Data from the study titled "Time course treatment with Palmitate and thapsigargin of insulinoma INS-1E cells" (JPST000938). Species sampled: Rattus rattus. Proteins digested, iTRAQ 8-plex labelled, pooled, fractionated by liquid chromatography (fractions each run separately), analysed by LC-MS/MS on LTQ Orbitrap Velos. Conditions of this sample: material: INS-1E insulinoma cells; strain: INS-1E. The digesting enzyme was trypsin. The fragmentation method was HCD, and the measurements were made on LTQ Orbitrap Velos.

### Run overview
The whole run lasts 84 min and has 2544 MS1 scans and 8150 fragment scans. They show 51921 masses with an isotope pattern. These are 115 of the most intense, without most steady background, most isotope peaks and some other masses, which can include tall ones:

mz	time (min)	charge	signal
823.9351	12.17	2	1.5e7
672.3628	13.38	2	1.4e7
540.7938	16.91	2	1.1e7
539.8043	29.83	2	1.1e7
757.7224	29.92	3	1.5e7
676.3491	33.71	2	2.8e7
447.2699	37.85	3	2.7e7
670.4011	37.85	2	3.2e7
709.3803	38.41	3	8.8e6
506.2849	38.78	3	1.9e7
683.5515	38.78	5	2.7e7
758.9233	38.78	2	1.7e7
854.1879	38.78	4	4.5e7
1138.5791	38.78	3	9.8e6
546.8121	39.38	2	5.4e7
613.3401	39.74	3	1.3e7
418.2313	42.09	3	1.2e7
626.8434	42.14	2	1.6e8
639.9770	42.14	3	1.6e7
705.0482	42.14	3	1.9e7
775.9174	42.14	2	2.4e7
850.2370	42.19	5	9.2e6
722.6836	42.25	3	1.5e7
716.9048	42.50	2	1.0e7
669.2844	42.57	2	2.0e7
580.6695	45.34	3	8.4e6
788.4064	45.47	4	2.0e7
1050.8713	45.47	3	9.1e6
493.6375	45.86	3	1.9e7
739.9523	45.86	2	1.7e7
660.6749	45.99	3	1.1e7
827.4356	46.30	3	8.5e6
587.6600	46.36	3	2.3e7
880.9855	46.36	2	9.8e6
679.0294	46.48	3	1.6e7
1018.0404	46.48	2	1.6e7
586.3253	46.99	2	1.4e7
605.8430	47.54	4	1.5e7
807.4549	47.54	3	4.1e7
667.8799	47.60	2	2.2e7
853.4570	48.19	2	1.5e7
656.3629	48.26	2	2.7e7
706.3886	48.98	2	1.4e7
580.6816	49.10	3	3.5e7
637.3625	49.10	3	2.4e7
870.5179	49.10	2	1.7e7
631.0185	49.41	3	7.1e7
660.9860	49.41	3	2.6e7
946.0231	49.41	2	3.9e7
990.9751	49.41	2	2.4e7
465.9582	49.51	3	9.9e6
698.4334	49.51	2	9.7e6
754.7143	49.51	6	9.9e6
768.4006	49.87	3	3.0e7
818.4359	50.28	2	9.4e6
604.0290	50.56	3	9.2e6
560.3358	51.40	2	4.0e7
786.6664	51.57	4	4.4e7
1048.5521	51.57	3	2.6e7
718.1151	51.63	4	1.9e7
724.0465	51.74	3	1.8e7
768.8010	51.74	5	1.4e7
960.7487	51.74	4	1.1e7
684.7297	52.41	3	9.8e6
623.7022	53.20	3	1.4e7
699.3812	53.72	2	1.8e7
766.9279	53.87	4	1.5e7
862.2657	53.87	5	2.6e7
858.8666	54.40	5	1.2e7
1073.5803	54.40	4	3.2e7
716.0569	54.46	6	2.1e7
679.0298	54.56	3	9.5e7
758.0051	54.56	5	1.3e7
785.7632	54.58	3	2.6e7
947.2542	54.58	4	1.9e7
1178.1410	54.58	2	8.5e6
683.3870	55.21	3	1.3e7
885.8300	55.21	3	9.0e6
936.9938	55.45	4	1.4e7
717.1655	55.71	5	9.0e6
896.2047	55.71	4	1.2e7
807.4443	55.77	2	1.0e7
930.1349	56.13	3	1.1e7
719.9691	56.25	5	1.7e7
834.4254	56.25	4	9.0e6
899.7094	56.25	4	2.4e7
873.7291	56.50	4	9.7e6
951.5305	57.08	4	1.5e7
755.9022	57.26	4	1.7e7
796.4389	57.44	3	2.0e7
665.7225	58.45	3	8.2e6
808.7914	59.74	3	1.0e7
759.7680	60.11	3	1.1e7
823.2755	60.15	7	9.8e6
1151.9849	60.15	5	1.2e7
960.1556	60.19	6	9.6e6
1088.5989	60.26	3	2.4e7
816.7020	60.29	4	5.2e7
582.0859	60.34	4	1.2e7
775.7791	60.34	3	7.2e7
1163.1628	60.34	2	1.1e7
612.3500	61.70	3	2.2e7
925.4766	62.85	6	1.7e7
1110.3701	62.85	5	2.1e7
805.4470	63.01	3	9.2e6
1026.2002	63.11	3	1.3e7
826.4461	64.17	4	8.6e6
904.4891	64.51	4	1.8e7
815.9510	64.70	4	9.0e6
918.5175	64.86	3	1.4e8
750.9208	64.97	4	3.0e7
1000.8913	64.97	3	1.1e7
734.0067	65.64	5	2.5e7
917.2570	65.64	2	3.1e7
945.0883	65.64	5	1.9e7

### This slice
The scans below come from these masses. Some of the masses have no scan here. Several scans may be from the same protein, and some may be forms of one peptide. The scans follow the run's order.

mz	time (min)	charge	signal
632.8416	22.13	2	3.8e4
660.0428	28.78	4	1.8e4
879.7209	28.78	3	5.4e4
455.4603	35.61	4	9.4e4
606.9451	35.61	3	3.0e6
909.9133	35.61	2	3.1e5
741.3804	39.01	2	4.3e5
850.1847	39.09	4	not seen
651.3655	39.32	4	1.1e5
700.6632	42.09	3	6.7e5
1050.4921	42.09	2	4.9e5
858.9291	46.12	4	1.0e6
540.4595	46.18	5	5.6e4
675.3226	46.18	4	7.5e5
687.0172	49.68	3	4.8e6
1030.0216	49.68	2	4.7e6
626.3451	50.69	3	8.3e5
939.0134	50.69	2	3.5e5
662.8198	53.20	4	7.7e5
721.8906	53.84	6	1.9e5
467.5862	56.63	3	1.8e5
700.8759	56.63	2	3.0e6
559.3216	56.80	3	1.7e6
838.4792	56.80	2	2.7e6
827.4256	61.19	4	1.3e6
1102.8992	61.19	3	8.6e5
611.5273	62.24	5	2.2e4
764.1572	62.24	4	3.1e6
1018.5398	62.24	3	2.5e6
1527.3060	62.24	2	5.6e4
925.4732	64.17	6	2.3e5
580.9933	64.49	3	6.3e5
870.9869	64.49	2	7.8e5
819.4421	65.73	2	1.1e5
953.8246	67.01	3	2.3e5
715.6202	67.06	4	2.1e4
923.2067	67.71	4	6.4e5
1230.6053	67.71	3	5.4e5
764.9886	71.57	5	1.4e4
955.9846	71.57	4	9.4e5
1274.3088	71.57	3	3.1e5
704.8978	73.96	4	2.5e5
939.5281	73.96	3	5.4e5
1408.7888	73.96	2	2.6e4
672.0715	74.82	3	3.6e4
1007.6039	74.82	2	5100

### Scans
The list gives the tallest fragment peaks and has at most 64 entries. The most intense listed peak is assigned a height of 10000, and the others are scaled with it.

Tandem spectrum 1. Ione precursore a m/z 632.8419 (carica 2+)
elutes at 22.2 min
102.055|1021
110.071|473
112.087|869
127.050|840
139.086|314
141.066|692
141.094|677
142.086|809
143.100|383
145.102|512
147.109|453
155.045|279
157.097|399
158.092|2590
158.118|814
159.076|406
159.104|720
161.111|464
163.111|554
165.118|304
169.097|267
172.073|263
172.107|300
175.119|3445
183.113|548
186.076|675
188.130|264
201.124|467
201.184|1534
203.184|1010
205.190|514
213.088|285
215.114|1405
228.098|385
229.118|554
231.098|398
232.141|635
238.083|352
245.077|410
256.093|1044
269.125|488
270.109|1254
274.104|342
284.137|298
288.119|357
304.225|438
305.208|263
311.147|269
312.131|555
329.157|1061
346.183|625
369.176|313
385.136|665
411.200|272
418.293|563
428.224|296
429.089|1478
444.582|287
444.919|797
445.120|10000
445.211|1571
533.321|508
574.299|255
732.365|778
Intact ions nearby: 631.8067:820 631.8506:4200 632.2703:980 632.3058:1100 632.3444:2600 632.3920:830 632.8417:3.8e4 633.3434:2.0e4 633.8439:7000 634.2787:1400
Fragment assignments:
175.119: y1 +R
232.141: y2 +G
346.183: y3 +N
574.299: y5 +EV
732.365: y7 +GT
418.293: b1 +[iTRAQ8plex]-L
533.321: b2 +D
158.092: y1-NH3
215.114: y2-NH3
329.157: y3-NH3
428.224: y4-NH3
256.093: int. DGT-H2O
270.109: int. GTE-H2O
274.104: int. DGT
288.119: int. GTE
102.055: immonium E
112.087: immonium R-NH3
305.208: intact tag
Potential peptides:
#1 [iTRAQ8plex]-LDGTEVNGR, firm, 99%
From: Serine and arginine rich splicing factor 4 (Srsf4, G3V798, Rattus norvegicus)

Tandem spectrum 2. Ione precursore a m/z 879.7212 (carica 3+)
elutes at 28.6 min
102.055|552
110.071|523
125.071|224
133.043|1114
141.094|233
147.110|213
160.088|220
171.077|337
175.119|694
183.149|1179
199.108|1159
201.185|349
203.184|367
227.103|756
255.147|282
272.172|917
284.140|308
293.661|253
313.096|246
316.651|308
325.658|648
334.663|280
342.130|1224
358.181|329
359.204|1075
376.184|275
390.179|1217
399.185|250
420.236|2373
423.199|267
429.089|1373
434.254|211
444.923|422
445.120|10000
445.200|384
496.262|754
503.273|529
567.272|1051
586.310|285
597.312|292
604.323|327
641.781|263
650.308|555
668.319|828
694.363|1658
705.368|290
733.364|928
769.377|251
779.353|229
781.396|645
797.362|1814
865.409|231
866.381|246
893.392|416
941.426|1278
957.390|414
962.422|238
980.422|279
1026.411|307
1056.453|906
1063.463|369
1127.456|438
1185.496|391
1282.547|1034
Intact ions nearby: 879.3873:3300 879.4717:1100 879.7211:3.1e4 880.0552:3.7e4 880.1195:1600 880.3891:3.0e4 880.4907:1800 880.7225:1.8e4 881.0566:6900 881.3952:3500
Fragment assignments:
175.119: y1 +R
272.172: y2 +P
359.204: y3 +S
496.262: y4 +H
597.312: y5 +T
694.363: y6 +P
781.396: y7 +S
941.426: y8 +C[Carbamidomethyl]
1056.453: y9 +D
1185.496: y10 +E
1282.547: y11 +P
641.781: y11 2+
420.236: b1 +[iTRAQ8plex]-D
567.272: b2 +M[Oxidation]
668.319: b3 +T
797.362: b4 +E
957.390: b5 +C[Carbamidomethyl]
255.147: y2-NH3
503.273: b2-CH4SO
604.323: b3-CH4SO
650.308: b3-H2O
733.364: b4-CH4SO
779.353: b4-H2O
893.392: b5-CH4SO
980.422: b6-CH4SO
1026.411: b6-H2O
1127.456: b7-H2O
769.377: a4
342.130: int. PED
423.199: int. SPTH
102.055: immonium E
110.071: immonium H
133.043: immonium C(cam)
Potential peptides:
#1 [iTRAQ8plex]-DM[Oxidation]TEC[Carbamidomethyl]STPLPEDC[Carbamidomethyl]SPTHSPR, firm, 99%
From: A-kinase anchor protein 13 (Akap13, F1M3G7, Rattus norvegicus)

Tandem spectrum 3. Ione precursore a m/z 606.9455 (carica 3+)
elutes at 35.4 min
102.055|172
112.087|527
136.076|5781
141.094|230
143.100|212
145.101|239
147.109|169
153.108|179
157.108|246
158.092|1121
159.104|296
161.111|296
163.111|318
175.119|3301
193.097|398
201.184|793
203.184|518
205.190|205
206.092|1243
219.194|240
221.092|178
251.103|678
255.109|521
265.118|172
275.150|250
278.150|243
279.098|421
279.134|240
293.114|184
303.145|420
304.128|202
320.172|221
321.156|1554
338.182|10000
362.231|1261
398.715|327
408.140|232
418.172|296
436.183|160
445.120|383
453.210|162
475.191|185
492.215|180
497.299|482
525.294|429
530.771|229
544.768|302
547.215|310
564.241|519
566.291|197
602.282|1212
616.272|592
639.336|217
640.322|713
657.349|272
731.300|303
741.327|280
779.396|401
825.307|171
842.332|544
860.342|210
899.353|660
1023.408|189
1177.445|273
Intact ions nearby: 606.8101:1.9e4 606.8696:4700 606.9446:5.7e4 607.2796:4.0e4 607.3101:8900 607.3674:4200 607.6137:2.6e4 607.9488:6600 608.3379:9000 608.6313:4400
Fragment assignments:
175.119: y1 +R
338.182: y2 +Y
453.210: y3 +D
616.272: y4 +Y
731.300: y5 +D
860.342: y6 +E
1023.408: y7 +Y
362.231: b1 +[iTRAQ8plex]-G
525.294: b2 +Y
640.322: b3 +D
398.715: b4 2+ +R
544.768: b6 2+ +YE
602.282: b7 2+ +D
741.327: b9 2+ +YD
157.108: y1-H2O
158.092: y1-NH3
320.172: y2-H2O
321.156: y2-NH3
436.183: y3-NH3
842.332: y6-H2O
779.396: b4-NH3
497.299: a2
251.103: int. YD-CO
265.118: int. YE-CO
279.098: int. YD
293.114: int. YE
408.140: int. YED
564.241: int. DRYE
102.055: immonium E
112.087: immonium R-NH3
136.076: immonium Y
Potential peptides:
#1 [iTRAQ8plex]-GYDRYEDYDYR, firm, 99%
From: Transformer 2 alpha (Tra2a, A0A8J8Y9E0, Rattus norvegicus)

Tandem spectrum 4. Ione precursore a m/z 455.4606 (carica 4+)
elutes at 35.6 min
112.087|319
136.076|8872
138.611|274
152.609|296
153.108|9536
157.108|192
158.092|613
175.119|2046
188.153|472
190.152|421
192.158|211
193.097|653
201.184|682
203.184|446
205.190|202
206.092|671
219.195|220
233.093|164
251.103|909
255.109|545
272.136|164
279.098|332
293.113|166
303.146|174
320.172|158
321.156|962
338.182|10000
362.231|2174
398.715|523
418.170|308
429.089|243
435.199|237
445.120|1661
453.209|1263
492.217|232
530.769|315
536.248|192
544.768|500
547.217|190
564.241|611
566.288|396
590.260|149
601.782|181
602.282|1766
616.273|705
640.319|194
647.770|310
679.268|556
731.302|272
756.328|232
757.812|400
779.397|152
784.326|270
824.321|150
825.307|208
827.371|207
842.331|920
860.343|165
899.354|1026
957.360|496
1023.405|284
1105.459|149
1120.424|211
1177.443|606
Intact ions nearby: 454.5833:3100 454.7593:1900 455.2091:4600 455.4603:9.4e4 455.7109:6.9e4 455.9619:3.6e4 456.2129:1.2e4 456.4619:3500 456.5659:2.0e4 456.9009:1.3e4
The same neutral mass as scan 3, in a different charge state and at about the same time. Shared peaks include that scan's b7 2+, y1, y2, y3, y4, y5, y6 and y7.
Fragment assignments:
175.119: y1 +R
338.182: y2 +Y
453.209: y3 +D
616.273: y4 +Y
731.302: y5 +D
860.343: y6 +E
1023.405: y7 +Y
590.260: y8 2+ +R
647.770: y9 2+ +D
362.231: b1 +[iTRAQ8plex]-G
640.319: b3 +YD
398.715: b4 2+ +R
544.768: b6 2+ +YE
602.282: b7 2+ +D
157.108: y1-H2O
158.092: y1-NH3
320.172: y2-H2O
321.156: y2-NH3
435.199: y3-H2O
842.331: y6-H2O
779.397: b4-NH3
251.103: int. YD-CO
272.136: int. DR
279.098: int. YD
293.113: int. YE
564.241: int. DRYE
112.087: immonium R-NH3
136.076: immonium Y
Potential peptides:
#1 [iTRAQ8plex]-GYDRYEDYDYR, firm, 99%
From: Transformer 2 alpha (Tra2a, A0A8J8Y9E0, Rattus norvegicus)

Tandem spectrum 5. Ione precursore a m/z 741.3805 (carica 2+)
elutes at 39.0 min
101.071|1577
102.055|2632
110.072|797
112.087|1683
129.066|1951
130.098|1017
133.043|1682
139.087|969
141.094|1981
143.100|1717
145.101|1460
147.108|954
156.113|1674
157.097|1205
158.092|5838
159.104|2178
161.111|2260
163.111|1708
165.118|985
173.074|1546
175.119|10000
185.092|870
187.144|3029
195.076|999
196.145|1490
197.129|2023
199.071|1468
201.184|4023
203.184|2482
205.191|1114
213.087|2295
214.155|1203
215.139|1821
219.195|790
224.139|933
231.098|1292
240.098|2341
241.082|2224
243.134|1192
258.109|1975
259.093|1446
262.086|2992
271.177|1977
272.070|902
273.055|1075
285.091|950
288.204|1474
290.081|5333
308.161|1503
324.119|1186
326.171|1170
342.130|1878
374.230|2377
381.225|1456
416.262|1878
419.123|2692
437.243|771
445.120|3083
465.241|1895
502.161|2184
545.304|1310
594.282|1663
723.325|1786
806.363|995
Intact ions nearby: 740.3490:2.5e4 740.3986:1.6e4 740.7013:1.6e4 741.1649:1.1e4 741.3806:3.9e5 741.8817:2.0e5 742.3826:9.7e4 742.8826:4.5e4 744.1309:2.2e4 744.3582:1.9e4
Fragment assignments:
175.119: y1 +R
288.204: y2 +L
416.262: y3 +Q
545.304: y4 +E
465.241: b1 +[iTRAQ8plex]-C[Carbamidomethyl]
594.282: b2 +E
723.325: b3 +E
158.092: y1-NH3
271.177: y2-NH3
806.363: b4-H2O
437.243: a1
101.071: immonium Q
102.055: immonium E
112.087: immonium R-NH3
133.043: immonium C(cam)
Potential peptides:
#1 [iTRAQ8plex]-C[Carbamidomethyl]EETIEQLR, firm, 99%
From: Zinc finger CCHC domain-containing protein 8 (Zcchc8, D3ZUL8, Rattus norvegicus)

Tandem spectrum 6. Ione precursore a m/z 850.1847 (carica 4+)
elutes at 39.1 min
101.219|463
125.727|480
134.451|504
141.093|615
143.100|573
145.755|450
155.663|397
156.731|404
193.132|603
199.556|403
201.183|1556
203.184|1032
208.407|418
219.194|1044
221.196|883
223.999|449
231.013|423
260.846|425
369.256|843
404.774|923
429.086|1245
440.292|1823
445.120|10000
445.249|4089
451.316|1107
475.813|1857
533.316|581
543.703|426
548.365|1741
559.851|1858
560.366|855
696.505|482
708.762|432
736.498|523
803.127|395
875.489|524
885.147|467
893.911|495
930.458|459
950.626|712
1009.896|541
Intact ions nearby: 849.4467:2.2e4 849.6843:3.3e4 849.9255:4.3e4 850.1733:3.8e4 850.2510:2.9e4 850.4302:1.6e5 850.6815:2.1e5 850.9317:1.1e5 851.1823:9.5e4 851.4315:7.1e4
Fragment assignments: none
Potential peptides: unknown

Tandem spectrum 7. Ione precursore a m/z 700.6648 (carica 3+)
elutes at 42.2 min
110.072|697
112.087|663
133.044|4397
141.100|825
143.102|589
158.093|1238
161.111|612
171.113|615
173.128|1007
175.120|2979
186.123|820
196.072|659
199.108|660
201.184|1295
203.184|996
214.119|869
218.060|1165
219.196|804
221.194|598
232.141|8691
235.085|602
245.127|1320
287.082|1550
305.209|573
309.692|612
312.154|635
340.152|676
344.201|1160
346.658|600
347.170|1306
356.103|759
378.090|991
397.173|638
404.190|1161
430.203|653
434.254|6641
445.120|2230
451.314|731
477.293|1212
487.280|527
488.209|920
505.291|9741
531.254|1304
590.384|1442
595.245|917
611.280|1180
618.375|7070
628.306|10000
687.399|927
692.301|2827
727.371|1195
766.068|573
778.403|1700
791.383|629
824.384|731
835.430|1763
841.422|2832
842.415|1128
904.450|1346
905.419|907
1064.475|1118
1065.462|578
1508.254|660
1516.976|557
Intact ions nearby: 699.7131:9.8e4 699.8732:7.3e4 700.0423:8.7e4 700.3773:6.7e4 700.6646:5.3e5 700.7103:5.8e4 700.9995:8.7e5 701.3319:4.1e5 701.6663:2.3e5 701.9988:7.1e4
Fragment assignments:
175.120: y1 +R
232.141: y2 +G
347.170: y3 +D
595.245: y5 +TM[Oxidation]
692.301: y6 +P
346.658: y6 2+
791.383: y7 +V
905.419: y8 +N
434.254: b1 +[iTRAQ8plex]-E
505.291: b2 +A
618.375: b3 +L
778.403: b4 +C[Carbamidomethyl]
835.430: b5 +G
158.093: y1-NH3
430.203: y4-CH4SO
531.254: y5-CH4SO
628.306: y6-CH4SO
727.371: y7-CH4SO
841.422: y8-CH4SO
487.280: b2-H2O
1064.475: b7-H2O
477.293: a2
590.384: a3
171.113: int. PT-CO
186.123: int. NV-CO
199.108: int. PT
214.119: int. NV
218.060: int. C[Carbamidomethyl]G
378.090: int. C[Carbamidomethyl]GC[Carbamidomethyl]
112.087: immonium R-NH3
133.044: immonium C(cam)
305.209: intact tag
842.415: y8-CH4SO M+1
1065.462: b7-H2O M+1
Potential peptides:
#1 [iTRAQ8plex]-EALC[Carbamidomethyl]GC[Carbamidomethyl]SINVPTM[Oxidation]DGR, firm, 99%
From: DnaJ (Hsp40) homolog, subfamily B, member 4 (Dnajb4, A0A9K3Y755, Rattus norvegicus)

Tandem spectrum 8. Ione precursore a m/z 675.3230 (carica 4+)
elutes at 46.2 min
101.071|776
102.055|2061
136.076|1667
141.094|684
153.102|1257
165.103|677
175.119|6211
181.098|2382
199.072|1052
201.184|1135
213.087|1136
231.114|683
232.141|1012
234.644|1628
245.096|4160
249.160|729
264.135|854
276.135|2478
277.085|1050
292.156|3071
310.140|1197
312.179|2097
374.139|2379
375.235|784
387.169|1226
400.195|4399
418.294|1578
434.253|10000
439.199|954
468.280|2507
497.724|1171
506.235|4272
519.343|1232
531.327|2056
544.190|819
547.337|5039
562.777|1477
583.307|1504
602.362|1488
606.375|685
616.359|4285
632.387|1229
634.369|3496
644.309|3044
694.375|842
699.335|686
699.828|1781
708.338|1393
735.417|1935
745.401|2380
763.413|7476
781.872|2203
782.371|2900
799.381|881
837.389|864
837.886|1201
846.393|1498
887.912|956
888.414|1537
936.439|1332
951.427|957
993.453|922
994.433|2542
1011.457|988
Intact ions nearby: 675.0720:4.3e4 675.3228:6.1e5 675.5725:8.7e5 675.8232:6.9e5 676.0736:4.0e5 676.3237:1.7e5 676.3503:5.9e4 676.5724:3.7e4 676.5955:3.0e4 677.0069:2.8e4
Fragment assignments:
175.119: y1 +R
312.179: y2 +H
468.280: y3 +R
234.644: y3 2+
583.307: y4 +D
292.156: y4 2+
799.381: y6 +TD
400.195: y6 2+
1011.457: y8 +PD
506.235: y8 2+
562.777: y9 2+ +L
644.309: y10 2+ +Y
708.338: y11 2+ +Q
781.872: y12 2+ +F
846.393: y13 2+ +E
434.253: b1 +[iTRAQ8plex]-E
547.337: b2 +L
634.369: b3 +S
763.413: b4 +E
993.453: y8-H2O
994.433: y8-NH3
497.724: y8-NH3 2+
699.335: y11-H2O 2+
699.828: y11-NH3 2+
837.389: y13-H2O 2+
837.886: y13-NH3 2+
616.359: b3-H2O
745.401: b4-H2O
519.343: a2
606.375: a3
735.417: a4
213.087: int. PD
245.096: int. PM[Oxidation]
276.135: int. FQ
277.085: int. M[Oxidation]E
374.139: int. EPM[Oxidation]
387.169: int. DDR
439.199: int. FQY
544.190: int. PDTDD
101.071: immonium Q
102.055: immonium E
136.076: immonium Y
782.371: y12 2+ M+1
Potential peptides:
#1 [iTRAQ8plex]-ELSEPM[Oxidation]EFQYLPDTDDRHR, firm, 99%
From: Transcription factor p65 (Rela, Q7TQN4, Rattus norvegicus)

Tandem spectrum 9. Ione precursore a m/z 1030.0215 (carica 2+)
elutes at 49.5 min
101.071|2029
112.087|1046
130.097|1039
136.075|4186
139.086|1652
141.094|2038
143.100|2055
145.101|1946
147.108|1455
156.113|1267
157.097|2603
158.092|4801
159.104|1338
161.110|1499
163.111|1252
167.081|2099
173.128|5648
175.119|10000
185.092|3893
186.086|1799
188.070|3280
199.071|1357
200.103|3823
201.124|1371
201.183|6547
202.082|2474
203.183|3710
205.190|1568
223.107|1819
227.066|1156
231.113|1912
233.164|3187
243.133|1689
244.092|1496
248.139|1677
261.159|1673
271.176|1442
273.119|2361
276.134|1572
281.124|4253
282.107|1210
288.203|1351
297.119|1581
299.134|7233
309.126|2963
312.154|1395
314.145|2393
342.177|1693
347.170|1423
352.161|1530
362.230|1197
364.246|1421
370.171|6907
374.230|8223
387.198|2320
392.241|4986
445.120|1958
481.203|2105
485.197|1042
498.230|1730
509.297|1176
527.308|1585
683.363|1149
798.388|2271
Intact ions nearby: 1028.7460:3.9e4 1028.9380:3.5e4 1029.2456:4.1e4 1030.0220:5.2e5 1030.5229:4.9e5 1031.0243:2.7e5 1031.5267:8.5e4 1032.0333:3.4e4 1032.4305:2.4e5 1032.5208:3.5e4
Fragment assignments:
175.119: y1 +R
288.203: y2 +I
392.241: b1 +[iTRAQ8plex]-S
683.363: b3 +YQ
798.388: b4 +D
158.092: y1-NH3
271.176: y2-NH3
364.246: a1
527.308: a2
273.119: int. SNA
281.124: int. PSN-H2O
299.134: int. PSN
314.145: int. NAQ
347.170: int. AQF
370.171: int. PSNA
498.230: int. PSNAQ
101.071: immonium Q
112.087: immonium R-NH3
136.075: immonium Y
Potential peptides:
#1 [iTRAQ8plex]-SYQDPSNAQFLESIR, good, 90%
From: NSFL1 cofactor p47 (Nsfl1c, O35987, Rattus norvegicus)

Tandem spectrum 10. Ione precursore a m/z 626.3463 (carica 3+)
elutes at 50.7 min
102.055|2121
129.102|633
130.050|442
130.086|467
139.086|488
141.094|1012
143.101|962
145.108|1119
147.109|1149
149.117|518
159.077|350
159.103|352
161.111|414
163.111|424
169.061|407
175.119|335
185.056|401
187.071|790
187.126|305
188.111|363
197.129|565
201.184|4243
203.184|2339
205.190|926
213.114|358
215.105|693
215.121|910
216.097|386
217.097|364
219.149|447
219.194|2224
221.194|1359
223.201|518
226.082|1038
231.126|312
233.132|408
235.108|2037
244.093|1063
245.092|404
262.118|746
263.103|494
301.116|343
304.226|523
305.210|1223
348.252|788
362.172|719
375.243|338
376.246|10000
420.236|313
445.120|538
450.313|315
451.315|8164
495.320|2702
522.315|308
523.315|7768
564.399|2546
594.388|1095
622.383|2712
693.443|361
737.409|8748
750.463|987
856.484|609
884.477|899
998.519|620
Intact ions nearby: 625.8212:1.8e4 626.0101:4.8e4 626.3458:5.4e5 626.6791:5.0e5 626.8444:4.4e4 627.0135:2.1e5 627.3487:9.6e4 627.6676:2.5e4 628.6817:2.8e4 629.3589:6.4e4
Fragment assignments:
451.315: y1 +K[iTRAQ8plex]
564.399: y2 +I
693.443: y3 +E
750.463: y4 +G
376.246: b1 +[iTRAQ8plex]-A
523.315: b2 +F
622.383: b3 +V
737.409: b4 +D
884.477: b5 +F
998.519: b6 +N
348.252: a1
495.320: a2
594.388: a3
856.484: a5
159.077: int. EG-CO
169.061: int. EG-H2O
187.071: int. EG
215.105: int. VD
216.097: int. NE-CO
226.082: int. NE-H2O
235.108: int. DF-CO
244.093: int. NE
262.118: int. FN
263.103: int. DF
301.116: int. NEG
362.172: int. FVD
102.055: immonium E
305.210: intact tag
245.092: int. NE M+1
Potential peptides:
#1 [iTRAQ8plex]-AFVDFNEGEIK[iTRAQ8plex], firm, 99%
From: Inositol polyphosphate 5-phosphatase OCRL (Ocrl, D3ZGS3, Rattus norvegicus)

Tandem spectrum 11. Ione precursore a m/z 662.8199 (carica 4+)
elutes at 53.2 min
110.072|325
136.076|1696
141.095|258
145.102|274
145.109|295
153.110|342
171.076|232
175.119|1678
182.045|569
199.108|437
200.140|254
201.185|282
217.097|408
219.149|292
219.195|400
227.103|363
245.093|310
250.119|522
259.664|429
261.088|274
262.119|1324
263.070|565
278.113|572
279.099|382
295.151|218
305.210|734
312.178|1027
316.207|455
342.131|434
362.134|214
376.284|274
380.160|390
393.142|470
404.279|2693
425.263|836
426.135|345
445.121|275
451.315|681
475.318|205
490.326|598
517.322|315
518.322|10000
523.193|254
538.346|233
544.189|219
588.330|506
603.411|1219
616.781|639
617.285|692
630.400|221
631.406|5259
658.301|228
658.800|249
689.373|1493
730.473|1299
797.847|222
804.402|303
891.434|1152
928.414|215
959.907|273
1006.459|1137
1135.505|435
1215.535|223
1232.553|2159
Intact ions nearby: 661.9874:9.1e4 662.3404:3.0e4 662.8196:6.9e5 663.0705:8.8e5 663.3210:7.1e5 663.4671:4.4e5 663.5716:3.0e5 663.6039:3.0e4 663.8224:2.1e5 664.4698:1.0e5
Fragment assignments:
175.119: y1 +R
312.178: y2 +H
425.263: y3 +L
588.330: y4 +Y
689.373: y5 +T
804.402: y6 +D
891.434: y7 +S
1006.459: y8 +D
1135.505: y9 +E
1232.553: y10 +P
616.781: y10 2+
959.907: y15 2+
404.279: b1 +[iTRAQ8plex]-V
518.322: b2 +N
631.406: b3 +I
730.473: b4 +V
295.151: y2-NH3
1215.535: y10-NH3
376.284: a1
490.326: a2
603.411: a3
199.108: int. PE-CO
217.097: int. M[Oxidation]P-CO
227.103: int. PE
245.093: int. M[Oxidation]P
250.119: int. NY-CO
262.119: int. FN
263.070: int. DM[Oxidation]
278.113: int. NY
279.099: int. YD
342.131: int. PED
393.142: int. NYD
426.135: int. YDM[Oxidation]
523.193: int. YDM[Oxidation]P
544.189: int. PEDSD
110.072: immonium H
136.076: immonium Y
305.210: intact tag
617.285: y10 2+ M+1
Potential peptides:
#1 [iTRAQ8plex]-VNIVFNYDM[Oxidation]PEDSDTYLHR, firm, 99%
From: ATP-dependent RNA helicase DDX39A (Ddx39a, Q5U216, Rattus norvegicus)

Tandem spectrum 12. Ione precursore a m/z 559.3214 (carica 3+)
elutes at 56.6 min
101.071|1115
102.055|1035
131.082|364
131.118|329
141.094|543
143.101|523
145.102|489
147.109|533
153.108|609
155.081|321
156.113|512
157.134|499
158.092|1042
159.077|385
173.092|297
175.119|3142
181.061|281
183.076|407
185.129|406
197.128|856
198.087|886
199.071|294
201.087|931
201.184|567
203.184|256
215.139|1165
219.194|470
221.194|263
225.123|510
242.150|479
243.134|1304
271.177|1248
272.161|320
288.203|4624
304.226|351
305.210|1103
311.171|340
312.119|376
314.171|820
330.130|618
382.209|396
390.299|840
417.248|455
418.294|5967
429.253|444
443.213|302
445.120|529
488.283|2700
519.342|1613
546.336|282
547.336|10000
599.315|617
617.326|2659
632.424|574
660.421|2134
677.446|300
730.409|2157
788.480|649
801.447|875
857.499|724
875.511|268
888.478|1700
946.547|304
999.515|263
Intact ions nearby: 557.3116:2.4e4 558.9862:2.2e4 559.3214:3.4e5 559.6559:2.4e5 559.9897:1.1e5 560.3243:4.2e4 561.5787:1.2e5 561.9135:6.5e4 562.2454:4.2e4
Fragment assignments:
175.119: y1 +R
288.203: y2 +I
417.248: y3 +E
488.283: y4 +A
617.326: y5 +E
730.409: y6 +L
801.447: y7 +A
888.478: y8 +S
418.294: b1 +[iTRAQ8plex]-L
547.336: b2 +E
660.421: b3 +L
788.480: b4 +Q
875.511: b5 +S
946.547: b6 +A
158.092: y1-NH3
271.177: y2-NH3
599.315: y5-H2O
999.515: y9-NH3
857.499: b5-H2O
390.299: a1
519.342: a2
632.424: a3
131.082: int. SA-CO
157.134: int. AL-CO
159.077: int. SA
173.092: int. EA-CO
183.076: int. EA-H2O
185.129: int. AL
201.087: int. EA
215.139: int. EL-CO
225.123: int. EL-H2O
242.150: int. LQ
243.134: int. EL
272.161: int. SAL
312.119: int. EAE-H2O
314.171: int. ALE
330.130: int. EAE
443.213: int. LEAE
101.071: immonium Q
102.055: immonium E
305.210: intact tag
Potential peptides:
#1 [iTRAQ8plex]-LELQSALEAEIR, firm, 99%
From: Serine/threonine-protein kinase MRCK beta (Cdc42bpb, Q7TT49, Rattus norvegicus)

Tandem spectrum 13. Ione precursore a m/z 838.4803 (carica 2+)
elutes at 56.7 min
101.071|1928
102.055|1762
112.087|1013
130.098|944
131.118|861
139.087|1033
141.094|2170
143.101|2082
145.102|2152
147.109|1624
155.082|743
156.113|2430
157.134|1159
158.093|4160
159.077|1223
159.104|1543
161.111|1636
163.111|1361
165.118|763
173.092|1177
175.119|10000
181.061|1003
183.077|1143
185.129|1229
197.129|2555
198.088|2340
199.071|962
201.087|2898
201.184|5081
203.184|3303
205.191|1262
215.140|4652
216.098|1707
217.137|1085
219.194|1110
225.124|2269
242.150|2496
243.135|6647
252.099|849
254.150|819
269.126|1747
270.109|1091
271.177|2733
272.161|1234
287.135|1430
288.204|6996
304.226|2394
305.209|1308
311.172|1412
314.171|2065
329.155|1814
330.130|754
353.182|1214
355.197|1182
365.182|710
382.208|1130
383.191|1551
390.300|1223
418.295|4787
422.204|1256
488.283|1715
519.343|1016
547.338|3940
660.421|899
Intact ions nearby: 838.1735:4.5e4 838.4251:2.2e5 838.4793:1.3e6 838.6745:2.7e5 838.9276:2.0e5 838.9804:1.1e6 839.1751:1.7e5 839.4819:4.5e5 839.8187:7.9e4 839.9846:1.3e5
Same neutral mass as scan 12, in a different charge state and at about the same time. The peaks in common include that scan's b1, b2, b3, y1, y2 and y4.
Fragment assignments:
175.119: y1 +R
288.204: y2 +I
488.283: y4 +AE
418.295: b1 +[iTRAQ8plex]-L
547.338: b2 +E
660.421: b3 +L
158.093: y1-NH3
271.177: y2-NH3
390.300: a1
519.343: a2
254.150: int. SAL-H2O
269.126: int. QSA-H2O
272.161: int. SAL
287.135: int. QSA
314.171: int. ALE
330.130: int. EAE
101.071: immonium Q
102.055: immonium E
112.087: immonium R-NH3
305.209: intact tag
Potential peptides:
#1 [iTRAQ8plex]-LELQSALEAEIR, firm, 99%
From: Serine/threonine-protein kinase MRCK beta (Cdc42bpb, Q7TT49, Rattus norvegicus)

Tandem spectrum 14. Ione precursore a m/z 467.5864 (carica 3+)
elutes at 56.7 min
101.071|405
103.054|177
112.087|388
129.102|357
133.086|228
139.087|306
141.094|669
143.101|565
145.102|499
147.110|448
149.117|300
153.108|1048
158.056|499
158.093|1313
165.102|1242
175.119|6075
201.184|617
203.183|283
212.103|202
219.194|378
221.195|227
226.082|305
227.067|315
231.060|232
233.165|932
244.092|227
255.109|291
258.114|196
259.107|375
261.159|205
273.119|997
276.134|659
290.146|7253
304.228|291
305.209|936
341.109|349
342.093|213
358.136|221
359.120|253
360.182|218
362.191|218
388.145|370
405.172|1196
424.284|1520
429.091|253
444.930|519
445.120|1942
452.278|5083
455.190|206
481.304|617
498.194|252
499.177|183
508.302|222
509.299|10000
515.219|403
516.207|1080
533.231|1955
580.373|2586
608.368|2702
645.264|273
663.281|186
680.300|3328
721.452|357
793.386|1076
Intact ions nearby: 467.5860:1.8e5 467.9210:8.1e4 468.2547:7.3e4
Fragment assignments:
175.119: y1 +R
290.146: y2 +D
405.172: y3 +D
533.231: y4 +Q
680.300: y5 +F
793.386: y6 +L
452.278: b1 +[iTRAQ8plex]-F
509.299: b2 +G
608.368: b3 +V
721.452: b4 +L
158.093: y1-NH3
273.119: y2-NH3
388.145: y3-NH3
515.219: y4-H2O
516.207: y4-NH3
258.114: y4-H2O 2+
663.281: y5-NH3
424.284: a1
481.304: a2
580.373: a3
231.060: int. DD
233.165: int. LF-CO
244.092: int. QD
261.159: int. LF
276.134: int. FQ
359.120: int. QDD
101.071: immonium Q
112.087: immonium R-NH3
305.209: intact tag
Potential peptides:
#1 [iTRAQ8plex]-FGVLFQDDR, firm, 99%
From: Costars family protein ABRACL (Abracl, A6JP92, Rattus norvegicus)

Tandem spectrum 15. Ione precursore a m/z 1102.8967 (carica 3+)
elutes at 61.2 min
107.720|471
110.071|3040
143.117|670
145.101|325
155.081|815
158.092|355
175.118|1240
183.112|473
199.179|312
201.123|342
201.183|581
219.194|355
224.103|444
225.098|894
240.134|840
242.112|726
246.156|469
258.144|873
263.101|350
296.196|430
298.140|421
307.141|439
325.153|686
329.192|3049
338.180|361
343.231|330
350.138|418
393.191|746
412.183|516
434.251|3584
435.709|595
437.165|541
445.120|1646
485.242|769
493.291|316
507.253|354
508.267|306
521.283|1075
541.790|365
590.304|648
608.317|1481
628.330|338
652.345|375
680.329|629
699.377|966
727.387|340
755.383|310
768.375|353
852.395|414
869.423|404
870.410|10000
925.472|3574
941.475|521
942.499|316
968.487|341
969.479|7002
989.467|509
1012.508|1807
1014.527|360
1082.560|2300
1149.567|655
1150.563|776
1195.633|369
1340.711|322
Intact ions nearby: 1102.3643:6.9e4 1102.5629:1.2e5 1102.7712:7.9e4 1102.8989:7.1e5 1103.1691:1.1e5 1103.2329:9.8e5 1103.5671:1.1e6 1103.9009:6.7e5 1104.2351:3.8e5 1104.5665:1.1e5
Fragment assignments:
175.118: y1 +R
246.156: y2 +A
393.191: y3 +M[Oxidation]
989.467: y9
434.251: b1 +[iTRAQ8plex]-E
521.283: b2 +S
608.317: b3 +S
755.383: b4 +F
870.410: b5 +D
969.479: b6 +V
1082.560: b7 +I
1195.633: b8 +L
158.092: y1-NH3
329.192: y3-CH4SO
628.330: y6-CH4SO
699.377: y7-CH4SO
925.472: y9-CH4SO
1012.508: y10-CH4SO
1149.567: y11-CH4SO
590.304: b3-H2O
852.395: b5-H2O
493.291: a2
727.387: a4
941.475: a6
155.081: int. PG
183.112: int. LS-H2O
201.123: int. LS
224.103: int. PGS-H2O
225.098: int. HS
240.134: int. LSG-H2O
242.112: int. PGS
258.144: int. LSG
263.101: int. FD
298.140: int. PEA
338.180: int. SLH
350.138: int. SFD
437.165: int. SSFD
110.071: immonium H
1150.563: y11-CH4SO M+1
Potential peptides:
#1 [iTRAQ8plex]-ESSFDVILSGIVPGSTSLHSPEALADM[Oxidation]AR, good, 90%
From: Anamorsin (Ciapin1, Q5XID1, Rattus norvegicus)

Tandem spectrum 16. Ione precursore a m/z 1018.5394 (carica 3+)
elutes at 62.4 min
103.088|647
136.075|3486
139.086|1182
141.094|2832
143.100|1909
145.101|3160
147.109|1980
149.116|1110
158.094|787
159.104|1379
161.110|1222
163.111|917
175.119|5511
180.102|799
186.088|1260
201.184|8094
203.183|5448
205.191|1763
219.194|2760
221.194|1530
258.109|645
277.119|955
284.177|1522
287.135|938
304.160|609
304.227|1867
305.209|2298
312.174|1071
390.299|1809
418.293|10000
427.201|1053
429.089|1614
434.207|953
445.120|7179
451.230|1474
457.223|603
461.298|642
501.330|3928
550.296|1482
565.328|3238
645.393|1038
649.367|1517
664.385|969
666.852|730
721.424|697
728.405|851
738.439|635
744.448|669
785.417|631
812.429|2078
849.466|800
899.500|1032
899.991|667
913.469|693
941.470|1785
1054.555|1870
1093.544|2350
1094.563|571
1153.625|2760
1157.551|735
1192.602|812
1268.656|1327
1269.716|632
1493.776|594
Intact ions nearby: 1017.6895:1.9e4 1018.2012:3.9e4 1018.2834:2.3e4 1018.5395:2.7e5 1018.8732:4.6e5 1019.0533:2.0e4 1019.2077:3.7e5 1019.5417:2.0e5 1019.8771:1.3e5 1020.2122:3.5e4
Fragment assignments:
175.119: y1 +R
304.160: y2 +E
451.230: y3 +F
550.296: y4 +V
649.367: y5 +V
812.429: y6 +Y
941.470: y7 +E
1054.555: y8 +L
1153.625: y9 +V
1268.656: y10 +D
899.500: y12 2+ +PK[iTRAQ8plex]
418.293: b1 +[iTRAQ8plex]-L
565.328: b2 +M[Oxidation]
728.405: b3 +Y
785.417: b4 +G
913.469: b5 +Q
1157.551: b7 +ED
158.094: y1-NH3
287.135: y2-NH3
434.207: y3-NH3
501.330: b2-CH4SO
721.424: b4-CH4SO
849.466: b5-CH4SO
1093.544: b7-CH4SO
1192.602: b8-CH4SO
390.299: a1
457.223: int. DVLE
645.393: int. PK[iTRAQ8plex]D
744.448: int. DVPK[iTRAQ8plex]
136.075: immonium Y
305.209: intact tag
899.991: y12 2+ M+1
1094.563: b7-CH4SO M+1
Potential peptides:
#1 [iTRAQ8plex]-LM[Oxidation]YGQEDVPK[iTRAQ8plex]DVLEYVVFER, firm, 99%
From: Large ribosomal subunit protein mL45 (Mrpl45, A0A8I5ZTB9, Rattus norvegicus)

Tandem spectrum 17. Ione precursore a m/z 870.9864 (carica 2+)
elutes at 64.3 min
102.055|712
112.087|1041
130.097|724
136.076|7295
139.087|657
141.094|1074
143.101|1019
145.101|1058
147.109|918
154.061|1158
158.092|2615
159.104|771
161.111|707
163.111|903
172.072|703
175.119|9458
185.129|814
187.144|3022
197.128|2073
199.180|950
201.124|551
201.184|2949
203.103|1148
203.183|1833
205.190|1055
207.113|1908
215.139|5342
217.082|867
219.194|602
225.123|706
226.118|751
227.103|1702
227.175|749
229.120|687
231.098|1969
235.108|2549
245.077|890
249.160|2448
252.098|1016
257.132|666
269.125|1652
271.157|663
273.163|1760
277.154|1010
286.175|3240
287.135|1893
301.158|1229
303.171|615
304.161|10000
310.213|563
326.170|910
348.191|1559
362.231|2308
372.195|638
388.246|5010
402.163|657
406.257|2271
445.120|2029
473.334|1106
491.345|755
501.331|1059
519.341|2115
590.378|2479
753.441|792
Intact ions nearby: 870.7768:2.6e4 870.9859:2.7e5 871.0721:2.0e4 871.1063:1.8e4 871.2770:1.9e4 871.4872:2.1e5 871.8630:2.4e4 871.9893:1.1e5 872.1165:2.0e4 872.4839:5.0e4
Fragment assignments:
175.119: y1 +R
304.161: y2 +E
406.257: b1 +[iTRAQ8plex]-T
519.341: b2 +L
590.378: b3 +A
753.441: b4 +Y
158.092: y1-NH3
287.135: y2-NH3
402.163: y3-NH3
501.331: b2-H2O
491.345: a2
348.191: int. LAY
102.055: immonium E
112.087: immonium R-NH3
136.076: immonium Y
Potential peptides:
#1 [iTRAQ8plex]-TLAYIITELDER, firm, 99%
From: V-type proton ATPase subunit D (Atp6v1d, A0A8I6A161, Rattus norvegicus)

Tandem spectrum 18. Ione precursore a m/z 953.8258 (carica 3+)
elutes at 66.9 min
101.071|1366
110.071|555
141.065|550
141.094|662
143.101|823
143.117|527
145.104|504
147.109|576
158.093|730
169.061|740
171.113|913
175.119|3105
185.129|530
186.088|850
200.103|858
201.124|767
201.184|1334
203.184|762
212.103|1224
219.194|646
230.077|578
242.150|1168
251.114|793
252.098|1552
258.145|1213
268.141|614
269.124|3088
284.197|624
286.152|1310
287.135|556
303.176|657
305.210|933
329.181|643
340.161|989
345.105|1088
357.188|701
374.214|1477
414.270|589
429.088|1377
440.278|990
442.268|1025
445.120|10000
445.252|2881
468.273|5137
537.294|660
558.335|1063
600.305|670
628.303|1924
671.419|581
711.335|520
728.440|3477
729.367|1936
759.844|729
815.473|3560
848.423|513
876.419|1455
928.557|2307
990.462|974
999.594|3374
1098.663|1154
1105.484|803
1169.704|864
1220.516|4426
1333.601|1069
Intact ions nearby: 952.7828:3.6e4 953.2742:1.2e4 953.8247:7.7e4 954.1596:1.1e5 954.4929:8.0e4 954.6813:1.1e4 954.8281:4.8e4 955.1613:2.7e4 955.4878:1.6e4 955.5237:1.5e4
Fragment assignments:
175.119: y1 +R
303.176: y2 +Q
374.214: y3 +A
445.252: y4 +A
558.335: y5 +L
671.419: y6 +L
728.440: y7 +G
815.473: y8 +S
928.557: y9 +L
999.594: y10 +A
1098.663: y11 +V
1169.704: y12 +A
468.273: b1 +[iTRAQ8plex]-Y
628.303: b2 +C[Carbamidomethyl]
876.419: b4 +TF
990.462: b5 +N
1105.484: b6 +D
1220.516: b7 +D
1333.601: b8 +I
158.093: y1-NH3
286.152: y2-NH3
357.188: y3-NH3
440.278: a1
600.305: a2
848.423: a4
143.117: int. AV-CO
171.113: int. AV
185.129: int. AL
186.088: int. QG
200.103: int. AQ
201.124: int. LS
230.077: int. ND
242.150: int. IQ
258.145: int. LSG
269.124: int. QGT-H2O
284.197: int. VAL
287.135: int. QGT
329.181: int. ALSG
345.105: int. NDD
101.071: immonium Q
305.210: intact tag
Potential peptides:
#1 [iTRAQ8plex]-YC[Carbamidomethyl]TFNDDIQGTAAVALSGLLAAQR, firm, 99%
From: Malic enzyme (Me2, A0A0G2K502, Rattus norvegicus)

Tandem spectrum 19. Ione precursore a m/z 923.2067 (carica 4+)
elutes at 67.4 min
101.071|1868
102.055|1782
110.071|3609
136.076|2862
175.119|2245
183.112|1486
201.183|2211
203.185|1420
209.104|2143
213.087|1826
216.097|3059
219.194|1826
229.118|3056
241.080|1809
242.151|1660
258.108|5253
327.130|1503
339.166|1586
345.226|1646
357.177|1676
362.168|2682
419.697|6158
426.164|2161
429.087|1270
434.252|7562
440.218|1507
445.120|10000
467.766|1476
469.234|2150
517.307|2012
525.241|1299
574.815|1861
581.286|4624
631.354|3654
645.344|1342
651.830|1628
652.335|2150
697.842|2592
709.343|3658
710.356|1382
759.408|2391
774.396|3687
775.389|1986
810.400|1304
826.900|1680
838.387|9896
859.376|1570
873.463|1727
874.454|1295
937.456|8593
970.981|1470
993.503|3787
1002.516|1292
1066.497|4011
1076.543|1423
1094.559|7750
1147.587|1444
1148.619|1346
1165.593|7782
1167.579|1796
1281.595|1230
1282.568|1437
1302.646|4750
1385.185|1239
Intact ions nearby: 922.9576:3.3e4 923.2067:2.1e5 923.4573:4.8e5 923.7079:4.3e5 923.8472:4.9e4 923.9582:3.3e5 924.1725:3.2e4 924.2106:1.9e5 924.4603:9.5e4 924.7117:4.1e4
Fragment assignments:
175.119: y1 +R
345.226: y3 +LG
517.307: y5 +TA
631.354: y6 +N
759.408: y7 +Q
993.503: y9 +AY
1094.559: y10 +T
1165.593: y11 +A
1302.646: y12 +H
651.830: y12 2+
434.252: b1 +[iTRAQ8plex]-E
581.286: b2 +M[Oxidation]
709.343: b3 +Q
838.387: b4 +E
937.456: b5 +V
1066.497: b6 +E
1281.595: b8 +TN
1076.543: y10-H2O
1147.587: y11-H2O
645.344: b3-CH4SO
774.396: b4-CH4SO
873.463: b5-CH4SO
810.400: a4
209.104: int. HA
216.097: int. TN
229.118: int. EV
242.151: int. LQ
258.108: int. QE
339.166: int. QEV-H2O
357.177: int. QEV
362.168: int. VFD
426.164: int. FDY
101.071: immonium Q
102.055: immonium E
110.071: immonium H
136.076: immonium Y
652.335: y12 2+ M+1
710.356: b3 M+1
775.389: b4-CH4SO M+1
874.454: b5-CH4SO M+1
Potential peptides:
#1 [iTRAQ8plex]-EM[Oxidation]QEVETNLQEVVFDYLHATAYQNTALGR, firm, 99%
From: Mitochondrial-processing peptidase subunit beta (Pmpcb, Q03346, Rattus norvegicus)

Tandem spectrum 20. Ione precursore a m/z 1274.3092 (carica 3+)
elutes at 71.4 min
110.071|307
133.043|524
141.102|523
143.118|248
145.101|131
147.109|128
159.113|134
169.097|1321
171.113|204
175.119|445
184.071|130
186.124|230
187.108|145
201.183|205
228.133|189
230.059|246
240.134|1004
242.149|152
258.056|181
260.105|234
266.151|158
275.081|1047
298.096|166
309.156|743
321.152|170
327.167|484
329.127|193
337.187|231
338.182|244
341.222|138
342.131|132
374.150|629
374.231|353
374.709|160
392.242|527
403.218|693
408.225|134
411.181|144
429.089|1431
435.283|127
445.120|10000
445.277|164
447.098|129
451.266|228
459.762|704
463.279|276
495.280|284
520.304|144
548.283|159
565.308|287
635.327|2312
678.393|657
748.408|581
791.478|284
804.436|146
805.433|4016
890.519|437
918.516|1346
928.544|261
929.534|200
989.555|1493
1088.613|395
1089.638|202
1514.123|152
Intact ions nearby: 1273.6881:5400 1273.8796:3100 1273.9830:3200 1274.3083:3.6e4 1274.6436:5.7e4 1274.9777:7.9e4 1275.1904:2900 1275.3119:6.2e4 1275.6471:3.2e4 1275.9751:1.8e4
Fragment assignments:
175.119: y1 +R
338.182: y2 +Y
451.266: y3 +L
565.308: y4 +N
678.393: y5 +L
791.478: y6 +I
928.544: y7 +H
392.242: b1 +[iTRAQ8plex]-S
463.279: b2 +A
520.304: b3 +G
635.327: b4 +D
748.408: b5 +L
805.433: b6 +G
918.516: b7 +I
989.555: b8 +A
1088.613: b9 +V
321.152: y2-NH3
548.283: y4-NH3
445.277: b2-H2O
435.283: a2
890.519: a7
240.134: int. PAA
242.149: int. GIA
327.167: int. PAAS
341.222: int. ILN
374.150: int. VC[Carbamidomethyl]N
411.181: int. LC[Carbamidomethyl]H
110.071: immonium H
133.043: immonium C(cam)
929.534: y7 M+1
Potential peptides:
#1 [iTRAQ8plex]-SAGDLGIAVC[Carbamidomethyl]NVPAASVEETADSTLC[Carbamidomethyl]HILNLYR, firm, 99%
From: C-terminal-binding protein 1 (Ctbp1, Q9Z2F5, Rattus norvegicus)

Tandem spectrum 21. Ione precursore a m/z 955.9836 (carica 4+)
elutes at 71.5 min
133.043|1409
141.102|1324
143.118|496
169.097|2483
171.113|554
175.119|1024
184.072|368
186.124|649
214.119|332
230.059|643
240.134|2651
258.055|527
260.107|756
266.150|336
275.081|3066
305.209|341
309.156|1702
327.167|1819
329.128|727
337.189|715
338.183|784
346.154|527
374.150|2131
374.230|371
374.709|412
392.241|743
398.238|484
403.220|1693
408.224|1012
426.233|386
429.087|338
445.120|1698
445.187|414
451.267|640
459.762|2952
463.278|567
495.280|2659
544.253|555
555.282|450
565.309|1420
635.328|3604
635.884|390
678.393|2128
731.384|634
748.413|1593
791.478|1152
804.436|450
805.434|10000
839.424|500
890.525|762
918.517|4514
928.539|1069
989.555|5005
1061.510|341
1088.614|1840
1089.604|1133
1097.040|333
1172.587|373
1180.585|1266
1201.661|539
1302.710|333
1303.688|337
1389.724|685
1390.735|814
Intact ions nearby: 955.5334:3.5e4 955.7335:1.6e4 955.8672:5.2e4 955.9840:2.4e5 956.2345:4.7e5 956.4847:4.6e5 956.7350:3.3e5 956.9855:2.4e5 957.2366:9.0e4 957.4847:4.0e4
Same neutral mass as scan 20, at another charge and at about the same time. Recurring here: scan 20's b9, y1, y2, y3, y4, y5, y6 and y7.
Fragment assignments:
175.119: y1 +R
338.183: y2 +Y
451.267: y3 +L
565.309: y4 +N
678.393: y5 +L
791.478: y6 +I
928.539: y7 +H
1201.661: y9 +LC[Carbamidomethyl]
1302.710: y10 +T
1389.724: y11 +S
1180.585: y21 2+
392.241: b1 +[iTRAQ8plex]-S
463.278: b2 +A
635.328: b4 +GD
748.413: b5 +L
805.434: b6 +G
918.517: b7 +I
989.555: b8 +A
1088.614: b9 +V
890.525: a7
141.102: int. PA-CO
143.118: int. LG-CO
169.097: int. PA
171.113: int. LG
186.124: int. NV-CO
214.119: int. NV
240.134: int. PAA
260.107: int. VC[Carbamidomethyl]
275.081: int. C[Carbamidomethyl]N
327.167: int. PAAS
374.150: int. VC[Carbamidomethyl]N
426.233: int. PAASV
445.187: int. AVC[Carbamidomethyl]N
555.282: int. PAASVE
133.043: immonium C(cam)
305.209: intact tag
1089.604: b9 M+1
1390.735: y11 M+1
Potential peptides:
#1 [iTRAQ8plex]-SAGDLGIAVC[Carbamidomethyl]NVPAASVEETADSTLC[Carbamidomethyl]HILNLYR, firm, 99%
From: C-terminal-binding protein 1 (Ctbp1, Q9Z2F5, Rattus norvegicus)

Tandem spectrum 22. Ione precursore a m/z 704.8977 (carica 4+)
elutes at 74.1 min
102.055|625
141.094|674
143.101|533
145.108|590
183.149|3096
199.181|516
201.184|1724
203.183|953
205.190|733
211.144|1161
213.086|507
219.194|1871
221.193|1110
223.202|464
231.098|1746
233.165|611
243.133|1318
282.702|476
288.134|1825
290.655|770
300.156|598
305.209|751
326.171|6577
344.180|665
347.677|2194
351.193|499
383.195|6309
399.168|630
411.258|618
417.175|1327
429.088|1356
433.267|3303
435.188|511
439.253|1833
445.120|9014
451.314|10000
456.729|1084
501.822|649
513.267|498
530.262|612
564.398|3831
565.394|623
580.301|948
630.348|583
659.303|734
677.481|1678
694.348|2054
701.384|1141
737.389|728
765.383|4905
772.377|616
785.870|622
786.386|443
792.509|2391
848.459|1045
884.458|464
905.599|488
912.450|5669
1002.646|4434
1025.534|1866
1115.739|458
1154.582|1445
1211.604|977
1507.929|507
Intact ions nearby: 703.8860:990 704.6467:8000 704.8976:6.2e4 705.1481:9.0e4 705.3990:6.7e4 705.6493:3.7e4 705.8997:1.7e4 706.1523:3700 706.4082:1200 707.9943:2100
Fragment assignments:
451.314: y1 +K[iTRAQ8plex]
564.398: y2 +I
282.702: y2 2+
677.481: y3 +L
792.509: y4 +D
905.599: y5 +I
1002.646: y6 +P
501.822: y6 2+
1115.739: y7 +L
433.267: b1 +[iTRAQ8plex]-Q
580.301: b2 +M[Oxidation]
694.348: b3 +N
765.383: b4 +A
912.450: b5 +F
1025.534: b6 +L
1154.582: b7 +E
1211.604: b8 +G
630.348: b3-CH4SO
701.384: b4-CH4SO
848.459: b5-CH4SO
737.389: a4
884.458: a5
183.149: int. LP-CO
211.144: int. LP
213.086: int. TE-H2O
231.098: int. TE
243.133: int. LE
300.156: int. LEG
326.171: int. PID
344.180: int. TEL
435.188: int. EGFT
439.253: int. LPID
102.055: immonium E
305.209: intact tag
565.394: y2 M+1
Potential peptides:
#1 [iTRAQ8plex]-QM[Oxidation]NAFLEGFTELLPIDLIK[iTRAQ8plex], firm, 99%
From: HECT-type E3 ubiquitin transferase (Nedd4l, A0A8I6AIV5, Rattus norvegicus)

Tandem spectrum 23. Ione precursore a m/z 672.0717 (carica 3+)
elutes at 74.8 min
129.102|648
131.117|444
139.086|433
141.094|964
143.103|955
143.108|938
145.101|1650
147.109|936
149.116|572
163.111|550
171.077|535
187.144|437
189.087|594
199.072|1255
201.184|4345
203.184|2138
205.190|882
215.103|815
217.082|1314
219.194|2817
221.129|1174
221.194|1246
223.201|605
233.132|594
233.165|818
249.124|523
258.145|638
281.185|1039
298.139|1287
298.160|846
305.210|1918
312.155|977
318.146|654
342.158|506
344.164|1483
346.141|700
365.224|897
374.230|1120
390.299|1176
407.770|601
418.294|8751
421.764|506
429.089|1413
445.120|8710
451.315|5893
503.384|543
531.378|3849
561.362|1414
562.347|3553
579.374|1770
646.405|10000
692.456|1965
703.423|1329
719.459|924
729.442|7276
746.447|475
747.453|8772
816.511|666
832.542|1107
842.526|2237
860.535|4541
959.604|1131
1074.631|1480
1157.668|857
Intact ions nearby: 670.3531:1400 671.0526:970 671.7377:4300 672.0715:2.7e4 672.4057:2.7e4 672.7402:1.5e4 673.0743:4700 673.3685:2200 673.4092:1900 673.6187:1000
Fragment assignments:
451.315: y1 +K[iTRAQ8plex]
579.374: y2 +Q
692.456: y3 +L
418.294: b1 +[iTRAQ8plex]-L
531.378: b2 +L
646.405: b3 +D
747.453: b4 +T
860.535: b5 +I
959.604: b6 +V
1074.631: b7 +D
561.362: y2-H2O
562.347: y2-NH3
729.442: b4-H2O
842.526: b5-H2O
1157.668: b8-H2O
390.299: a1
503.384: a2
719.459: a4
832.542: a5
189.087: int. DT-CO
199.072: int. DT-H2O
215.103: int. VD
217.082: int. DT
221.129: int. TF-CO
249.124: int. TF
305.210: intact tag
Potential peptides:
#1 [iTRAQ8plex]-LLDTIVDTFLQK[iTRAQ8plex], firm, 99%
From: Polyamine-modulated factor 1 (Pmf1, A0ABK0LWP7, Rattus norvegicus)

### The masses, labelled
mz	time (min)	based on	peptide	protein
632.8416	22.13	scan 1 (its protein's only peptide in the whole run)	[iTRAQ8plex]-LDGTEVNGR	Srsf4 (rests on one peptide)
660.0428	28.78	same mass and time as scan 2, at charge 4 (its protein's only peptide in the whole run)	[iTRAQ8plex]-DM[Oxidation]TEC[Carbamidomethyl]STPLPEDC[Carbamidomethyl]SPTHSPR	Akap13 (rests on one peptide)
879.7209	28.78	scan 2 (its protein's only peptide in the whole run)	[iTRAQ8plex]-DM[Oxidation]TEC[Carbamidomethyl]STPLPEDC[Carbamidomethyl]SPTHSPR	Akap13 (rests on one peptide)
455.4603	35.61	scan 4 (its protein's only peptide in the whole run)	[iTRAQ8plex]-GYDRYEDYDYR	Tra2a (rests on one peptide)
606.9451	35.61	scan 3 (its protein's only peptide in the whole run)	[iTRAQ8plex]-GYDRYEDYDYR	Tra2a (rests on one peptide)
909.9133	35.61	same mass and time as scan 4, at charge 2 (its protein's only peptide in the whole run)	[iTRAQ8plex]-GYDRYEDYDYR	Tra2a (rests on one peptide)
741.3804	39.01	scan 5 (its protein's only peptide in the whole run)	[iTRAQ8plex]-C[Carbamidomethyl]EETIEQLR	Zcchc8 (rests on one peptide)
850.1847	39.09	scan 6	unknown	-
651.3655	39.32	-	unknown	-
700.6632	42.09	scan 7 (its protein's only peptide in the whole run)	[iTRAQ8plex]-EALC[Carbamidomethyl]GC[Carbamidomethyl]SINVPTM[Oxidation]DGR	Dnajb4 (rests on one peptide)
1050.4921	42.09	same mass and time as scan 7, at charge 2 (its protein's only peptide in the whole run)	[iTRAQ8plex]-EALC[Carbamidomethyl]GC[Carbamidomethyl]SINVPTM[Oxidation]DGR	Dnajb4 (rests on one peptide)
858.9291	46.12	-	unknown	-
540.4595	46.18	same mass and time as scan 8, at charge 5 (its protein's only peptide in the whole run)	[iTRAQ8plex]-ELSEPM[Oxidation]EFQYLPDTDDRHR	Rela (rests on one peptide)
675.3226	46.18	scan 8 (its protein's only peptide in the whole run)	[iTRAQ8plex]-ELSEPM[Oxidation]EFQYLPDTDDRHR	Rela (rests on one peptide)
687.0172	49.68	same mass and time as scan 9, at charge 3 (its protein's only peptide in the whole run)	[iTRAQ8plex]-SYQDPSNAQFLESIR	Nsfl1c (rests on one peptide)
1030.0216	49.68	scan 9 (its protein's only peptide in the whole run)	[iTRAQ8plex]-SYQDPSNAQFLESIR	Nsfl1c (rests on one peptide)
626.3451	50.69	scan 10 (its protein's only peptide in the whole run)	[iTRAQ8plex]-AFVDFNEGEIK[iTRAQ8plex]	Ocrl (rests on one peptide)
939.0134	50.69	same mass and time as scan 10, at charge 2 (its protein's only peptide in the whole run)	[iTRAQ8plex]-AFVDFNEGEIK[iTRAQ8plex]	Ocrl (rests on one peptide)
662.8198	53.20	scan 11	[iTRAQ8plex]-VNIVFNYDM[Oxidation]PEDSDTYLHR	Ddx39a
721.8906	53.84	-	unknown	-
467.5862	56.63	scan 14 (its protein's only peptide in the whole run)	[iTRAQ8plex]-FGVLFQDDR	Abracl (rests on one peptide)
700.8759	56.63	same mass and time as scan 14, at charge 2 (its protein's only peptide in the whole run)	[iTRAQ8plex]-FGVLFQDDR	Abracl (rests on one peptide)
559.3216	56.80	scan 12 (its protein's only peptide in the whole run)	[iTRAQ8plex]-LELQSALEAEIR	Cdc42bpb (rests on one peptide)
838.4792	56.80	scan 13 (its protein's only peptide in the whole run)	[iTRAQ8plex]-LELQSALEAEIR	Cdc42bpb (rests on one peptide)
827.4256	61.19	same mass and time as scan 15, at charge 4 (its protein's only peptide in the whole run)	[iTRAQ8plex]-ESSFDVILSGIVPGSTSLHSPEALADM[Oxidation]AR	Ciapin1 (rests on one peptide)
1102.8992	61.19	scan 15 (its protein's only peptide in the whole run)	[iTRAQ8plex]-ESSFDVILSGIVPGSTSLHSPEALADM[Oxidation]AR	Ciapin1 (rests on one peptide)
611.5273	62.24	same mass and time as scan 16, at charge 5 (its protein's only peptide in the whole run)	[iTRAQ8plex]-LM[Oxidation]YGQEDVPK[iTRAQ8plex]DVLEYVVFER	Mrpl45 (rests on one peptide)
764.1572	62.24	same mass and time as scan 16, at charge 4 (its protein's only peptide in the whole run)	[iTRAQ8plex]-LM[Oxidation]YGQEDVPK[iTRAQ8plex]DVLEYVVFER	Mrpl45 (rests on one peptide)
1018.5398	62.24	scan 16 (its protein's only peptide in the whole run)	[iTRAQ8plex]-LM[Oxidation]YGQEDVPK[iTRAQ8plex]DVLEYVVFER	Mrpl45 (rests on one peptide)
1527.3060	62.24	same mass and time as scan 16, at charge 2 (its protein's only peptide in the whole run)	[iTRAQ8plex]-LM[Oxidation]YGQEDVPK[iTRAQ8plex]DVLEYVVFER	Mrpl45 (rests on one peptide)
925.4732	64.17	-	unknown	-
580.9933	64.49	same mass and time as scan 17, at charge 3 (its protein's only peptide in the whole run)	[iTRAQ8plex]-TLAYIITELDER	Atp6v1d (rests on one peptide)
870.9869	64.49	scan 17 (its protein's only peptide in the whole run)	[iTRAQ8plex]-TLAYIITELDER	Atp6v1d (rests on one peptide)
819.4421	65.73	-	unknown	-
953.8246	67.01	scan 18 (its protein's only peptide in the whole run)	[iTRAQ8plex]-YC[Carbamidomethyl]TFNDDIQGTAAVALSGLLAAQR	Me2 (rests on one peptide)
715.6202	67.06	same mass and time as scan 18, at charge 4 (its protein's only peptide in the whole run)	[iTRAQ8plex]-YC[Carbamidomethyl]TFNDDIQGTAAVALSGLLAAQR	Me2 (rests on one peptide)
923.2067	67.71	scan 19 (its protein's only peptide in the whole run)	[iTRAQ8plex]-EM[Oxidation]QEVETNLQEVVFDYLHATAYQNTALGR	Pmpcb (rests on one peptide)
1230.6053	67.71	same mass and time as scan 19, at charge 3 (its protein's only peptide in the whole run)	[iTRAQ8plex]-EM[Oxidation]QEVETNLQEVVFDYLHATAYQNTALGR	Pmpcb (rests on one peptide)
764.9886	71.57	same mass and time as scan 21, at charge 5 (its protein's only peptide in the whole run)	[iTRAQ8plex]-SAGDLGIAVC[Carbamidomethyl]NVPAASVEETADSTLC[Carbamidomethyl]HILNLYR	Ctbp1 (rests on one peptide)
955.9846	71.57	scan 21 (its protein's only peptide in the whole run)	[iTRAQ8plex]-SAGDLGIAVC[Carbamidomethyl]NVPAASVEETADSTLC[Carbamidomethyl]HILNLYR	Ctbp1 (rests on one peptide)
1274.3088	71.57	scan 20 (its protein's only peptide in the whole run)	[iTRAQ8plex]-SAGDLGIAVC[Carbamidomethyl]NVPAASVEETADSTLC[Carbamidomethyl]HILNLYR	Ctbp1 (rests on one peptide)
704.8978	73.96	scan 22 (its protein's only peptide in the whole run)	[iTRAQ8plex]-QM[Oxidation]NAFLEGFTELLPIDLIK[iTRAQ8plex]	Nedd4l (rests on one peptide)
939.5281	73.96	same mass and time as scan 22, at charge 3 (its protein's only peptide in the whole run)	[iTRAQ8plex]-QM[Oxidation]NAFLEGFTELLPIDLIK[iTRAQ8plex]	Nedd4l (rests on one peptide)
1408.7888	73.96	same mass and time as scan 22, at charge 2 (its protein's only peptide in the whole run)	[iTRAQ8plex]-QM[Oxidation]NAFLEGFTELLPIDLIK[iTRAQ8plex]	Nedd4l (rests on one peptide)
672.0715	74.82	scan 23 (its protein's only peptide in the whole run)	[iTRAQ8plex]-LLDTIVDTFLQK[iTRAQ8plex]	Pmf1 (rests on one peptide)
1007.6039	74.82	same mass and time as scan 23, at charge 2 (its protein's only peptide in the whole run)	[iTRAQ8plex]-LLDTIVDTFLQK[iTRAQ8plex]	Pmf1 (rests on one peptide)